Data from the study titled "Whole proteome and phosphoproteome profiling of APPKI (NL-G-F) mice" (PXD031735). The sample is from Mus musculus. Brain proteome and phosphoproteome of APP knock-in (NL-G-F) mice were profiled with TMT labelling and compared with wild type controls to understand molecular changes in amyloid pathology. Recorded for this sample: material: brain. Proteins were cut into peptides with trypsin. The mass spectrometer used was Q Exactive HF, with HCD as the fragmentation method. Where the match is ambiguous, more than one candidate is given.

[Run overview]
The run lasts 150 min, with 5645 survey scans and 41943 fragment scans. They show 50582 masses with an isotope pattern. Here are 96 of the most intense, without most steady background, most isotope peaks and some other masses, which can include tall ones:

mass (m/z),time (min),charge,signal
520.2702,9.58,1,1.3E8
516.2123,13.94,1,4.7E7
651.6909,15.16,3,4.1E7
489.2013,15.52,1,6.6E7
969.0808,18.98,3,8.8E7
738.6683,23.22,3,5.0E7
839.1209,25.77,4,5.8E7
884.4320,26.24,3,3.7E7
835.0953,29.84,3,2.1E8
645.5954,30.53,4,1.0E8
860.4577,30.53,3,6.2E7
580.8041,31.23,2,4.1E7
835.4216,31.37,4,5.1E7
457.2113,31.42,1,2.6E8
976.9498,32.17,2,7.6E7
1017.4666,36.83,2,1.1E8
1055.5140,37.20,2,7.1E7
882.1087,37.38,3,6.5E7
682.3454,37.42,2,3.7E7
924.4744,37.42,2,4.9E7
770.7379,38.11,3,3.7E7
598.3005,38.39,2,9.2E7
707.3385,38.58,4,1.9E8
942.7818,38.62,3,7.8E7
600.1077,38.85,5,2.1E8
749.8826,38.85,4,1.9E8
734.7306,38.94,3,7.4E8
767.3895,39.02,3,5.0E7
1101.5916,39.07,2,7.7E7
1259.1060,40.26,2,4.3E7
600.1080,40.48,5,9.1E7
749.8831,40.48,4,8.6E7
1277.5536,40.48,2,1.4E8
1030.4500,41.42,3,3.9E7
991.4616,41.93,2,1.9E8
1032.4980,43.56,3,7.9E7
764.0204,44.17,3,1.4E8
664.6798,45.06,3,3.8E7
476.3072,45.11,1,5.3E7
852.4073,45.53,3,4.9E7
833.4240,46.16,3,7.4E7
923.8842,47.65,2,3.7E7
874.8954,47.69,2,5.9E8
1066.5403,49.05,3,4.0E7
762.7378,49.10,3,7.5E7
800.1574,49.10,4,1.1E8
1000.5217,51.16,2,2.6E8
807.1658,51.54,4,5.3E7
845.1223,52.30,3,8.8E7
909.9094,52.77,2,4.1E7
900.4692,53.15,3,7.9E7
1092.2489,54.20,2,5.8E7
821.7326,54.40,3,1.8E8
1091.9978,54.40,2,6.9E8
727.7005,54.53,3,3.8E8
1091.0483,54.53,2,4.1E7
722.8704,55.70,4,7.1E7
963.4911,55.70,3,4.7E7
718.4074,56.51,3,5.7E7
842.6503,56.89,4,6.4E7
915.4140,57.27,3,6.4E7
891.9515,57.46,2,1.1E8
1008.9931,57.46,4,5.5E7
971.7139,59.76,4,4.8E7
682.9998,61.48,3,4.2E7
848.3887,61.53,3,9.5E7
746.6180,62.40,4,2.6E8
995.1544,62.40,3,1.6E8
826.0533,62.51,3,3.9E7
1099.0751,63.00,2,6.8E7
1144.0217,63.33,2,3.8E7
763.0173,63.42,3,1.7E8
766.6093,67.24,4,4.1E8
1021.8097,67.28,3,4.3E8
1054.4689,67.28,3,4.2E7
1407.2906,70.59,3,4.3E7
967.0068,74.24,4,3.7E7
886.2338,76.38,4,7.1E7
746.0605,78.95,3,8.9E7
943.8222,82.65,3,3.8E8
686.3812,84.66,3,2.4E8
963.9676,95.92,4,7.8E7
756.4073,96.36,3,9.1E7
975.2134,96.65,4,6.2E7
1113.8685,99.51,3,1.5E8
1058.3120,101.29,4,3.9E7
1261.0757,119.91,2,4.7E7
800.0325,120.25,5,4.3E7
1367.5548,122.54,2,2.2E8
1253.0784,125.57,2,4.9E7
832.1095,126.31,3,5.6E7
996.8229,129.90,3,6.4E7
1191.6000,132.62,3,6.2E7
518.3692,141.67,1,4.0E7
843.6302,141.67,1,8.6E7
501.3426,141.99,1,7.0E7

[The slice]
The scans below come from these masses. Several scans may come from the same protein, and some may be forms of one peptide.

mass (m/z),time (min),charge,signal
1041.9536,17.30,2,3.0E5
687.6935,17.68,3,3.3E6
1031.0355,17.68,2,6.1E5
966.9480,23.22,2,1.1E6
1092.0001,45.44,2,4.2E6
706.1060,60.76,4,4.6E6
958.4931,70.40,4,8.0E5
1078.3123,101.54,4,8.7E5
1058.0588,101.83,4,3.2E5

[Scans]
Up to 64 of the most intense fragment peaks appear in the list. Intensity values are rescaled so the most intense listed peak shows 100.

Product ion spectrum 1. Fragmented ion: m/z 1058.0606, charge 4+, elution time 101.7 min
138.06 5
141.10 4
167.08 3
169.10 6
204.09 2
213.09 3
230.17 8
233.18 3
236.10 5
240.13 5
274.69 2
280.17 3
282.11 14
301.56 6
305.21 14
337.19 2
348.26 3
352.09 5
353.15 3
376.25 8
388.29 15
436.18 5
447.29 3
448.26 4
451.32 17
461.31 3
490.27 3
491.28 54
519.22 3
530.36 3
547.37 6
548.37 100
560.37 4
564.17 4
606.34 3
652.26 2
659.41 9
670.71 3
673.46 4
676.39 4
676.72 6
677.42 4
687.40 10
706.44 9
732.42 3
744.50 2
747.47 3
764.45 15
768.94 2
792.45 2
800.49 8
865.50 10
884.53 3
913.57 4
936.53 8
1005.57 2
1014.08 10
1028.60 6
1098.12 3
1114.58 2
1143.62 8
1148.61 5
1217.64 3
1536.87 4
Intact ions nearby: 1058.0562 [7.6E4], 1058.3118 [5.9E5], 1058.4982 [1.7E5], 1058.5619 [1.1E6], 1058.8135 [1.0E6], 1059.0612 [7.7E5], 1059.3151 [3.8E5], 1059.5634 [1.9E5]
Ranked matches:
- [+304.2071]-ADPVLLN[+0.9840]NHS[+79.9663]NLK[+304.2071]PAPTVPAAPSSPDATSEPK[+304.2071] (75%)
- [+304.2071]-ADPVLLNNHSNLK[+304.2071]PAPTVPAAPSS[+79.9663]PDATSEPK[+304.2071] at M+1 (5%)
- anything else (20%)
Fragments explained for the leading candidate:
141.10	internal PA-CO
169.10	internal PA
213.09	internal DP
240.13	internal PAA
274.69	y2²⁺
305.21	cleaved tag
337.19	internal PAAP
348.26	a1
376.25	b1
451.32	y1
491.28	b2
530.36	y2-H2O
548.37	y2
659.41	y3-H2O
677.42	y3
687.40	b4
764.45	y4
800.49	b5
865.50	y5
913.57	b6
936.53	y6
1028.60	b7
1148.61	y8
1217.64	y9-H2O

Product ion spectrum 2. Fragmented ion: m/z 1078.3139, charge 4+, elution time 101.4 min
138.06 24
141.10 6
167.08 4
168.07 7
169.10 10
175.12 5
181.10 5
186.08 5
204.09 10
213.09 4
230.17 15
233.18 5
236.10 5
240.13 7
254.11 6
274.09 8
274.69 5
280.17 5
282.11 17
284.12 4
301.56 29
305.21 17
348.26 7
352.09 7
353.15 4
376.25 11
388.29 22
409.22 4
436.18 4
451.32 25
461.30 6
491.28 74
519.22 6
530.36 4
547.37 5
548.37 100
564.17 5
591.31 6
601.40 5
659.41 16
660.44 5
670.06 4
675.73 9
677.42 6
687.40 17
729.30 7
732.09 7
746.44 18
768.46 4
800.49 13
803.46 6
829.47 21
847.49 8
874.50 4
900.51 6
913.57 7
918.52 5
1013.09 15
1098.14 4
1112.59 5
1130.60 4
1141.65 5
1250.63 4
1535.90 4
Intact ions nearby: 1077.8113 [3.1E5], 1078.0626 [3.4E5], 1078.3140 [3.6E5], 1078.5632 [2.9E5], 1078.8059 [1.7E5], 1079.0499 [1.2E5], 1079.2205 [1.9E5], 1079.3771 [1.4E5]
Ranked matches:
- [+304.2071]-ADPVLLNNHSNLK[+304.2071]PAPTVPAAPSS[+79.9663]PDATS[+79.9663]EPK[+304.2071] at M+2 (55%)
- [+304.2071]-ADPVLLNNHSNLK[+304.2071]PAPTVPAAPS[+79.9663]SPDATS[+79.9663]EPK[+304.2071] at M+2 (15%)
- [+304.2071]-ADPVLLNNHSNLK[+304.2071]PAPT[+79.9663]VPAAPSSPDATS[+79.9663]EPK[+304.2071] at M+2 (10%)
- anything else (20%)
These differ only in where the modification sits.
Fragments explained for the leading candidate:
141.10	internal PA-CO
169.10	internal PA
213.09	internal DP
240.13	internal PAA
274.69	y2²⁺
284.12	internal PDA
305.21	cleaved tag
348.26	a1
352.09	internal PSS[+79.9663]
376.25	b1
451.32	y1
491.28	b2
530.36	y2-H2O
548.37	y2
564.17	internal PSS[+79.9663]PD
601.40	internal K[+304.2071]PA
659.41	y3-H2O
660.44	internal NLK[+304.2071]
675.73	b13³⁺
677.42	y3
687.40	b4
746.44	y4-H3PO4
800.49	b5
847.49	y5-H3PO4
913.57	b6
918.52	y6-H3PO4
1013.09	b13²⁺
1130.60	y8-H3PO4
1141.65	b8

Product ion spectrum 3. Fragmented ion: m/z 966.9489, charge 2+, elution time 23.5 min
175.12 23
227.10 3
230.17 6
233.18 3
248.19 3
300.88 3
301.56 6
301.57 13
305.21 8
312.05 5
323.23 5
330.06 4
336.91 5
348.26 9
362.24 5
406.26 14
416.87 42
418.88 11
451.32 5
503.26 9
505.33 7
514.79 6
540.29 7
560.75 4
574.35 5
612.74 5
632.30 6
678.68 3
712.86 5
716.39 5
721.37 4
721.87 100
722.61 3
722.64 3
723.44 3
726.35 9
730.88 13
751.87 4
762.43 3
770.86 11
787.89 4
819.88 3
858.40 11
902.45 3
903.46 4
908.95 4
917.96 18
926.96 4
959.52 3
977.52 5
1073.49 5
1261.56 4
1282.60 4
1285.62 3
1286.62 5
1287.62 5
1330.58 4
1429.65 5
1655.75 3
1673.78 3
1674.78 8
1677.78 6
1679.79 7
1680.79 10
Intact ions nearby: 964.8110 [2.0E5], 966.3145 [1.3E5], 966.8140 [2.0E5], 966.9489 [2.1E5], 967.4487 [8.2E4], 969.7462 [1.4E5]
Ranked matches:
- [+304.2071]-TVS[+79.9663]TSSQPEENVDR (95%)
Peaks accounted for:
175.12	y1
305.21	cleaved tag
406.26	b1
503.26	y4
505.33	b2
574.35	b3-H3PO4
632.30	y5
762.43	b5-H3PO4
858.40	y7
917.96	prec-H3PO4²⁺
977.52	b7-H3PO4
1073.49	y9
1261.56	y11
1330.58	y12-H3PO4
1429.65	y13-H3PO4

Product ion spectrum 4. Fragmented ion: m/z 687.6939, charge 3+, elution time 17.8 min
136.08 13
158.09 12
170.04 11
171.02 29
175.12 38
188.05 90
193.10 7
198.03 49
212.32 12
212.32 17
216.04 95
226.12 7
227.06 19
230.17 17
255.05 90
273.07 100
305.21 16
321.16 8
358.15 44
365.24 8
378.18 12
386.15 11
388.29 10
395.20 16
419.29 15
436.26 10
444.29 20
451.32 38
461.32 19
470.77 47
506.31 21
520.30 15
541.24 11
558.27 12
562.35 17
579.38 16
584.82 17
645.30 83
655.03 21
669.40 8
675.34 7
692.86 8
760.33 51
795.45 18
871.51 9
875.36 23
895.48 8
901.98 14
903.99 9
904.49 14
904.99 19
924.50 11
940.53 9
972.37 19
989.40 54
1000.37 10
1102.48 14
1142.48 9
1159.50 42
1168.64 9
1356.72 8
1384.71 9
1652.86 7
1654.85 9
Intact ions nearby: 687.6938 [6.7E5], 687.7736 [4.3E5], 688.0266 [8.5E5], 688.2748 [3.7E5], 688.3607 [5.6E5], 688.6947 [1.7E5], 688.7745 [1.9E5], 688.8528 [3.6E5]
Ranked matches:
- [+304.2071]-RPQANS[+79.9663]VESEQK[+304.2071] (99%)
Peaks accounted for:
305.21	cleaved tag
436.26	b5²⁺
451.32	y1
461.32	b1
470.77	b6-H3PO4²⁺
520.30	b7-H3PO4²⁺
562.35	y2-NH3
579.38	y2
584.82	b8-H3PO4²⁺
655.03	prec-H3PO4³⁺
669.40	b3-NH3
692.86	b10-H3PO4²⁺
795.45	y4
871.51	b5
924.50	y5
940.53	b6-H3PO4
1168.64	b8-H3PO4
1384.71	b10-H3PO4

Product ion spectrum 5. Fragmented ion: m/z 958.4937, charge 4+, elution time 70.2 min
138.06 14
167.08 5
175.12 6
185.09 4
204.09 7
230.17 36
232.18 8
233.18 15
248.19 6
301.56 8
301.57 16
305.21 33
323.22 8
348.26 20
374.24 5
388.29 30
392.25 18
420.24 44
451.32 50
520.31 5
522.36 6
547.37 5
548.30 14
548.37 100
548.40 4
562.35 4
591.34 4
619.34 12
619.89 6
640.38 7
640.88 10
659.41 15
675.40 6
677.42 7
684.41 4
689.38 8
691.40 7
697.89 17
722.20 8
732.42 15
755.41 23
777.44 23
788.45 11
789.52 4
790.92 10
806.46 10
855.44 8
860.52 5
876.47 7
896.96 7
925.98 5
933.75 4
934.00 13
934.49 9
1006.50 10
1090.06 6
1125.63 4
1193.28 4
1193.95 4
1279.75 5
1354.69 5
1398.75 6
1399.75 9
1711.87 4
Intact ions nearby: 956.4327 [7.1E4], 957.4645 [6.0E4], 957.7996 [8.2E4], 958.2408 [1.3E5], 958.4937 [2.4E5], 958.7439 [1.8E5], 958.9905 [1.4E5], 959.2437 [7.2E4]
Ranked matches:
- [+304.2071]-DQALK[+304.2071]DDDAETGLT[+79.9663]DGEEK[+304.2071]EEPK[+304.2071] at M+1 (85%)
- [+304.2071]-DQALK[+304.2071]DDDAET[+79.9663]GLTDGEEK[+304.2071]EEPK[+304.2071] at M+1 (15%)
These differ only in where the modification sits.
Fragments explained for the leading candidate:
305.21	cleaved tag
392.25	a1
420.24	b1
451.32	y1
520.31	a2
548.30	b2
548.37	y2
562.35	internal EK[+304.2071]
591.34	a3
619.34	b3
619.89	y5²⁺
640.38	b6²⁺
640.88	b6²⁺+i
659.41	y3-H2O
675.40	y6-H2O²⁺
677.42	y3
684.41	y6²⁺
689.38	b7-NH3²⁺
691.40	internal EEK[+304.2071]
697.89	b7²⁺
732.42	b4
755.41	b8²⁺
777.44	y8²⁺
788.45	y4-H2O
790.92	b9²⁺
806.46	y4
855.44	b10²⁺
876.47	y10-H3PO4²⁺
896.96	b11-H2O²⁺
933.75	prec-H3PO4⁴⁺
934.00	prec-H3PO4⁴⁺+i
934.49	b12²⁺
1090.06	b15-H3PO4²⁺
1279.75	b6

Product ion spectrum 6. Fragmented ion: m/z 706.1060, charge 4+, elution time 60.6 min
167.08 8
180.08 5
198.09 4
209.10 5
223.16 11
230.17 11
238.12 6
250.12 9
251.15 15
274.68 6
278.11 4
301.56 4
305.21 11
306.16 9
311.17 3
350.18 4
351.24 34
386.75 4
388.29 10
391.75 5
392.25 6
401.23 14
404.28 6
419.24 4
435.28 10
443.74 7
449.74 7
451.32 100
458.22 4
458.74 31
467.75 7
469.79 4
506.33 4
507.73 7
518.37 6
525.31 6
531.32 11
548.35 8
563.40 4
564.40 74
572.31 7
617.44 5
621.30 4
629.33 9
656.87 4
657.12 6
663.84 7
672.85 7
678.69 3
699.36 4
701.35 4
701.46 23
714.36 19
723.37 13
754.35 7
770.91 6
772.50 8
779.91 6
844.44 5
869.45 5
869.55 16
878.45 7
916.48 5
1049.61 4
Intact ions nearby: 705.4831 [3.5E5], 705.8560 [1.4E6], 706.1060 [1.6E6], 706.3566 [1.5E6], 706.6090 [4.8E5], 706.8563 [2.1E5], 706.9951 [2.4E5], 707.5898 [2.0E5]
Ranked matches:
- [+304.2071]-SRPSS[+79.9663]DLNNSTLQS[+79.9663]PAHLK[+304.2071] at M+1 (60%)
- [+304.2071]-SRPS[+79.9663]SDLNNSTLQS[+79.9663]PAHLK[+304.2071] at M+1 (35%)
These differ only in where the modification sits.
Fragments explained for the leading candidate:
209.10	internal AH
223.16	internal HL-CO
251.15	internal HL
274.68	b2²⁺
305.21	cleaved tag
306.16	internal PAH
351.24	y3²⁺
386.75	y4²⁺
392.25	b1
401.23	b5-H3PO4²⁺
419.24	internal PAHL
435.28	y5²⁺
451.32	y1
458.74	b6-H3PO4²⁺
469.79	y6-H3PO4²⁺
507.73	b6²⁺
531.32	b2-NH3
548.35	b2
564.40	y2
572.31	b8-H3PO4²⁺
621.30	b8²⁺
629.33	b9-H3PO4²⁺
672.85	b10-H3PO4²⁺
701.35	prec-H2O⁴⁺
701.46	y3
723.37	b11-H3PO4²⁺
772.50	y4
779.91	b12-H3PO4²⁺
869.55	y5
916.48	b6-H3PO4

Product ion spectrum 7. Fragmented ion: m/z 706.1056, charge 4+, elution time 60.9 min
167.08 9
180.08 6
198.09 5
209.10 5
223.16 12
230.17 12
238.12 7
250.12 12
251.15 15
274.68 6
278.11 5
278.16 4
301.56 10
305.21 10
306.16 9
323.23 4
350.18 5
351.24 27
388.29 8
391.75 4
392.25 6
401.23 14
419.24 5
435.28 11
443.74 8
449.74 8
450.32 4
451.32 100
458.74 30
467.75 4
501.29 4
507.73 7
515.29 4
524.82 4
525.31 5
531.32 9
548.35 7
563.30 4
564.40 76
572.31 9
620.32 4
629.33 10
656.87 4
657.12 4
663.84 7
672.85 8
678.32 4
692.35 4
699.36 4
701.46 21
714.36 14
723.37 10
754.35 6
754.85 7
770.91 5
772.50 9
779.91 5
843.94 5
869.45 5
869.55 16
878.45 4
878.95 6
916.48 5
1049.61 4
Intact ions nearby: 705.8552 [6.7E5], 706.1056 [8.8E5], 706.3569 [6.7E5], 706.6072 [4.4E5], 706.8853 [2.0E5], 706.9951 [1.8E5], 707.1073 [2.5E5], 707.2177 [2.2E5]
Ranked matches:
- [+304.2071]-SRPSS[+79.9663]DLNNSTLQS[+79.9663]PAHLK[+304.2071] at M+1 (65%)
- [+304.2071]-SRPS[+79.9663]SDLNNSTLQS[+79.9663]PAHLK[+304.2071] at M+1 (35%)
These differ only in where the modification sits.
Fragments explained for the leading candidate:
209.10	internal AH
223.16	internal HL-CO
251.15	internal HL
274.68	b2²⁺
305.21	cleaved tag
306.16	internal PAH
351.24	y3²⁺
392.25	b1
401.23	b5-H3PO4²⁺
419.24	internal PAHL
435.28	y5²⁺
451.32	y1
458.74	b6-H3PO4²⁺
507.73	b6²⁺
515.29	b7-H3PO4²⁺
531.32	b2-NH3
548.35	b2
564.40	y2
572.31	b8-H3PO4²⁺
629.33	b9-H3PO4²⁺
672.85	b10-H3PO4²⁺
678.32	b9²⁺
701.46	y3
723.37	b11-H3PO4²⁺
772.50	y4
779.91	b12-H3PO4²⁺
843.94	b13-H3PO4²⁺
869.55	y5
916.48	b6-H3PO4

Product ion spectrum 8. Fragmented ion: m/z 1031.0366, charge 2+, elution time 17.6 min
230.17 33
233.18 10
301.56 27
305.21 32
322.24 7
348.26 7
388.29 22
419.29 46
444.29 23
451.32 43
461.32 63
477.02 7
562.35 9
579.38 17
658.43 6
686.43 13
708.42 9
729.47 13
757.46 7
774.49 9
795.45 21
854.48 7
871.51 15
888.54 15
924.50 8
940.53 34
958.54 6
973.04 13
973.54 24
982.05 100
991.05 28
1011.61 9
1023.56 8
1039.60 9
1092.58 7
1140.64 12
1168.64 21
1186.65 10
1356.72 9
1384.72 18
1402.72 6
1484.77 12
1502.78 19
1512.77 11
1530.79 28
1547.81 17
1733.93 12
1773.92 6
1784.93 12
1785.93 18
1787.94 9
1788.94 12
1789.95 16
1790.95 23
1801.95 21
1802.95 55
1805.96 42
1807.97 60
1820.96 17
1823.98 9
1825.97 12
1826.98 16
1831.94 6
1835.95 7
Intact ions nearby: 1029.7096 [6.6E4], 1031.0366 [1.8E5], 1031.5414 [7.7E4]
Same neutral mass as scan 4, in a different charge state and at about the same time. Recurring here: scan 4's b1, b5, y1, y2, y4 and y5.
Ranked matches:
- [+304.2071]-RPQANS[+79.9663]VESEQK[+304.2071] (98%)
Peaks accounted for:
305.21	cleaved tag
451.32	y1
461.32	b1
562.35	y2-NH3
579.38	y2
658.43	a3
686.43	b3
708.42	y3
729.47	a4
757.46	b4
795.45	y4
854.48	b5-NH3
871.51	b5
924.50	y5
940.53	b6-H3PO4
982.05	prec-H3PO4²⁺
1023.56	y6
1039.60	b7-H3PO4
1092.58	y7-H3PO4
1168.64	b8-H3PO4
1384.72	b10-H3PO4
1502.78	y11-H3PO4
1512.77	b11-H3PO4

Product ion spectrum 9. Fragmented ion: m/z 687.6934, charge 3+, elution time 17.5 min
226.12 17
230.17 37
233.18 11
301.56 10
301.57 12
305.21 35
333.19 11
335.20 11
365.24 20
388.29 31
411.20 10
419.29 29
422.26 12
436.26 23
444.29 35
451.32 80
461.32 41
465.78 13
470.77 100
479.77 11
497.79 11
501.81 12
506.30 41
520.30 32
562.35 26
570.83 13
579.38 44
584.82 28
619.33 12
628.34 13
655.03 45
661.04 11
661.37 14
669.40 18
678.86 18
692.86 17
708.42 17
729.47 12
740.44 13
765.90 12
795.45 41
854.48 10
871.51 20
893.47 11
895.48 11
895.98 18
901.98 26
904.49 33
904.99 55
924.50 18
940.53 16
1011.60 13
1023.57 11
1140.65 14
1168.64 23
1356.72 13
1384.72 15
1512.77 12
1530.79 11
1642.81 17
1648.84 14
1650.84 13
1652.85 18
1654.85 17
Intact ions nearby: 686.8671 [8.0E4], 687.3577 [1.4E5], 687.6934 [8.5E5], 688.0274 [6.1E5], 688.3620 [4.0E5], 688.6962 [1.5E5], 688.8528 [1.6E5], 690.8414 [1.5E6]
The same neutral mass as scan 8, at another charge and at about the same time. The peaks in common include that scan's b1, b5, y1, y2, y3, y4, y5 and y6.
Ranked matches:
- [+304.2071]-RPQANS[+79.9663]VESEQK[+304.2071] (99%)
Peaks accounted for:
226.12	internal PQ
305.21	cleaved tag
335.20	b3-NH3²⁺
411.20	internal PQAN
436.26	b5²⁺
451.32	y1
461.32	b1
470.77	b6-H3PO4²⁺
520.30	b7-H3PO4²⁺
562.35	y2-NH3
579.38	y2
584.82	b8-H3PO4²⁺
628.34	b9-H3PO4²⁺
655.03	prec-H3PO4³⁺
669.40	b3-NH3
692.86	b10-H3PO4²⁺
708.42	y3
740.44	b4-NH3
795.45	y4
854.48	b5-NH3
871.51	b5
924.50	y5
940.53	b6-H3PO4
1023.57	y6
1168.64	b8-H3PO4
1384.72	b10-H3PO4
1512.77	b11-H3PO4

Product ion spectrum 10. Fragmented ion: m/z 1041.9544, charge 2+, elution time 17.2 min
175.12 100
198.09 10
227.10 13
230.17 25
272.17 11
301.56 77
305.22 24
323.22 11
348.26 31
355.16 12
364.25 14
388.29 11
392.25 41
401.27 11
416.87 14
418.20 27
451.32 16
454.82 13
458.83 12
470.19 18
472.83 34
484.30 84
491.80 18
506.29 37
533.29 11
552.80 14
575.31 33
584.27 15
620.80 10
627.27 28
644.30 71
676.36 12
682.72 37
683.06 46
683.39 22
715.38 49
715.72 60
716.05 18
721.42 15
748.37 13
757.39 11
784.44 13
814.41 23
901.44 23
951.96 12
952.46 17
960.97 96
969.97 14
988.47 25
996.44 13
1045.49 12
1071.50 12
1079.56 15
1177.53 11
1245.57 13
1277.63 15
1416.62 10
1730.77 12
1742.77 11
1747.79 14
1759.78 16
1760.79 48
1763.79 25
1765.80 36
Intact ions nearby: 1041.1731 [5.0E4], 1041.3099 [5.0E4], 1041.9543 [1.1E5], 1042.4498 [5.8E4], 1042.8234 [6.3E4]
Ranked matches:
- [+304.2071]-SNS[+79.9663]TSSM[+15.9949]SSGLPEQDR (50%)
- [+304.2071]-SNSTS[+79.9663]SM[+15.9949]SSGLPEQDR (20%)
- [+304.2071]-SNST[+79.9663]SSM[+15.9949]SSGLPEQDR (15%)
- [+304.2071]-SNSTSS[+79.9663]M[+15.9949]SSGLPEQDR (10%)
These differ only in where the modification sits.
Fragments explained for the leading candidate:
175.12	y1
305.22	cleaved tag
355.16	internal PEQ
364.25	a1
392.25	b1
418.20	y3
470.19	internal PEQD
506.29	b2
575.31	b3-H3PO4
627.27	y5-NH3
644.30	y5
676.36	b4-H3PO4
757.39	y6
814.41	y7
901.44	y8
988.47	y9
1071.50	y10-CH4SO
1245.57	y12-CH4SO

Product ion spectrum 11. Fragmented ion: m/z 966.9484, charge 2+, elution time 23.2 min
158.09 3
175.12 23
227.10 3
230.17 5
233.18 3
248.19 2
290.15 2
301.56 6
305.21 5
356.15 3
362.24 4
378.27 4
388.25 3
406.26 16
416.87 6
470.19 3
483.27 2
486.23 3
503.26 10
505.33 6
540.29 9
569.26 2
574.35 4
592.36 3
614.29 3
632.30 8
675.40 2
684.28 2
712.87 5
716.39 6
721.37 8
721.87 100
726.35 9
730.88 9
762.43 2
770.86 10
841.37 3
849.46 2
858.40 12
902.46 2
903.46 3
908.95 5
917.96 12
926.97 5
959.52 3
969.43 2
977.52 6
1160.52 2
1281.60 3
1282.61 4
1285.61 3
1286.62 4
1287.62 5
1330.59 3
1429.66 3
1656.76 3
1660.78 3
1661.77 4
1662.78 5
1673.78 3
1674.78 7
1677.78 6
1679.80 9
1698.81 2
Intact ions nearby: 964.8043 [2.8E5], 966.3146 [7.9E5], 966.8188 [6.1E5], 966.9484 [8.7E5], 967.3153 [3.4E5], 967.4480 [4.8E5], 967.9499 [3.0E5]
The same precursor as scan 3 and at about the same time. A modification may sit on another residue here, which would move the fragments between the two sites. The peaks in common include scan 3's b1, b2, y1, y4, y5 and y7.
Ranked matches:
- [+304.2071]-TVST[+79.9663]SSQPEENVDR (85%)
- [+304.2071]-TVS[+79.9663]TSSQPEENVDR (5%)
These differ only in where the modification sits.
Fragments explained for the leading candidate:
158.09	y1-NH3
175.12	y1
290.15	y2
305.21	cleaved tag
356.15	internal PEE
378.27	a1
406.26	b1
470.19	internal PEEN
486.23	y4-NH3
503.26	y4
505.33	b2
569.26	internal PEENV
574.35	b3-H2O
592.36	b3
614.29	y5-H2O
632.30	y5
675.40	b4-H3PO4
684.28	internal PEENVD
762.43	b5-H3PO4
841.37	y7-NH3
849.46	b6-H3PO4
858.40	y7
917.96	prec-H3PO4²⁺
969.43	y8-NH3
977.52	b7-H3PO4
1160.52	y10
1330.59	y12-H3PO4
1429.66	y13-H3PO4

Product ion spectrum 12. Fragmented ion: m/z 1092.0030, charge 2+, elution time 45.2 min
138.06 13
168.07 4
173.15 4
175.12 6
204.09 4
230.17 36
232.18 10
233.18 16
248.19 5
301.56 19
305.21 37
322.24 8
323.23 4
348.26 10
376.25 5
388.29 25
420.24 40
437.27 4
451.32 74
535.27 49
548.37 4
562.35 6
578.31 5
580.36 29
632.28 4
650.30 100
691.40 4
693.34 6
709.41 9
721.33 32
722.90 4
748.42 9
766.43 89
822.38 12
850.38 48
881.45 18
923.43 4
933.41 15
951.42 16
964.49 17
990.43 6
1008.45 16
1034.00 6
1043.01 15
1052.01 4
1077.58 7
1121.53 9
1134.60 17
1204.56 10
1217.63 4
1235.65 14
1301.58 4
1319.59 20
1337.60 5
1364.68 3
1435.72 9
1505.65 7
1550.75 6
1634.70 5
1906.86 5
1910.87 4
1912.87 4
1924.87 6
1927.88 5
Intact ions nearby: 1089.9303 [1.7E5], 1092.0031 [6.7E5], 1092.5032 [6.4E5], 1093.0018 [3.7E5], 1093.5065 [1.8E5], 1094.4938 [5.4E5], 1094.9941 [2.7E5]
Ranked matches:
- [+304.2071]-DDDAETGLT[+79.9663]DGEEK[+304.2071] (99%)
Peaks accounted for:
305.21	cleaved tag
420.24	b1
451.32	y1
535.27	b2
562.35	y2-H2O
580.36	y2
632.28	b3-H2O
650.30	b3
691.40	y3-H2O
693.34	a4
709.41	y3
721.33	b4
748.42	y4-H2O
766.43	y4
822.38	a5
850.38	b5
881.45	y5
923.43	a6
933.41	b6-H2O
951.42	b6
964.49	y6-H3PO4
990.43	b7-H2O
1008.45	b7
1043.01	prec-H3PO4²⁺
1077.58	y7-H3PO4
1121.53	b8
1134.60	y8-H3PO4
1204.56	b9-H3PO4
1235.65	y9-H3PO4
1319.59	b10-H3PO4
1364.68	y10-H3PO4
1435.72	y11-H3PO4
1505.65	b12-H3PO4
1550.75	y12-H3PO4
1634.70	b13-H3PO4

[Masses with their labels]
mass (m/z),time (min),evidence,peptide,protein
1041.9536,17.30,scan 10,[+304.2071]-SNS[+79.9663]TSSM[+15.9949]SSGLPEQDR (site uncertain),Abl2
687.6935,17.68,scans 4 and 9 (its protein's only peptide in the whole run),[+304.2071]-RPQANS[+79.9663]VESEQK[+304.2071],Mark1 (rests on one peptide)
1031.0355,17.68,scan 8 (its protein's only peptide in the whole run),[+304.2071]-RPQANS[+79.9663]VESEQK[+304.2071],Mark1 (rests on one peptide)
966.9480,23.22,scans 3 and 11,[+304.2071]-TVS[+79.9663]TSSQPEENVDR,Abl2
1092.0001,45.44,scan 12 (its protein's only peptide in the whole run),[+304.2071]-DDDAETGLT[+79.9663]DGEEK[+304.2071],Syt1 (rests on one peptide)
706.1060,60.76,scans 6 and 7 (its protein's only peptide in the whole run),[+304.2071]-SRPSS[+79.9663]DLNNSTLQS[+79.9663]PAHLK[+304.2071] at M+1 (site uncertain),Mark1 (rests on one peptide)
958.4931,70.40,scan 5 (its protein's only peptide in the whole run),[+304.2071]-DQALK[+304.2071]DDDAETGLT[+79.9663]DGEEK[+304.2071]EEPK[+304.2071] at M+1 (site uncertain),Syt1 (rests on one peptide)
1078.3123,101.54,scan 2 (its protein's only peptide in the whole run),[+304.2071]-ADPVLLNNHSNLK[+304.2071]PAPTVPAAPSS[+79.9663]PDATS[+79.9663]EPK[+304.2071] at M+2 (site uncertain),Cend1 (rests on one peptide)
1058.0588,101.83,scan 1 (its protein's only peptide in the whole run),[+304.2071]-ADPVLLN[+0.9840]NHS[+79.9663]NLK[+304.2071]PAPTVPAAPSSPDATSEPK[+304.2071] (modification uncertain),Cend1 (rests on one peptide)

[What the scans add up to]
- Scans 3, 10 and 11: 2 peptides of Tyrosine-protein kinase ABL2 (Abl2, Q4JIM5). These scans cover residues 783-798 and 817-830 of its 1182 residues.
- Scans 4, 6, 7, 8 and 9: 2 peptides of Serine/threonine-protein kinase MARK1 (Mark1, Q8VHJ5). These scans cover residues 390-408 and 439-450 of its 795 residues.
- Scans 5 and 12: 2 peptides of Synaptotagmin-1 (Syt1, P46096). These scans cover residues 115-137 of its 421 residues.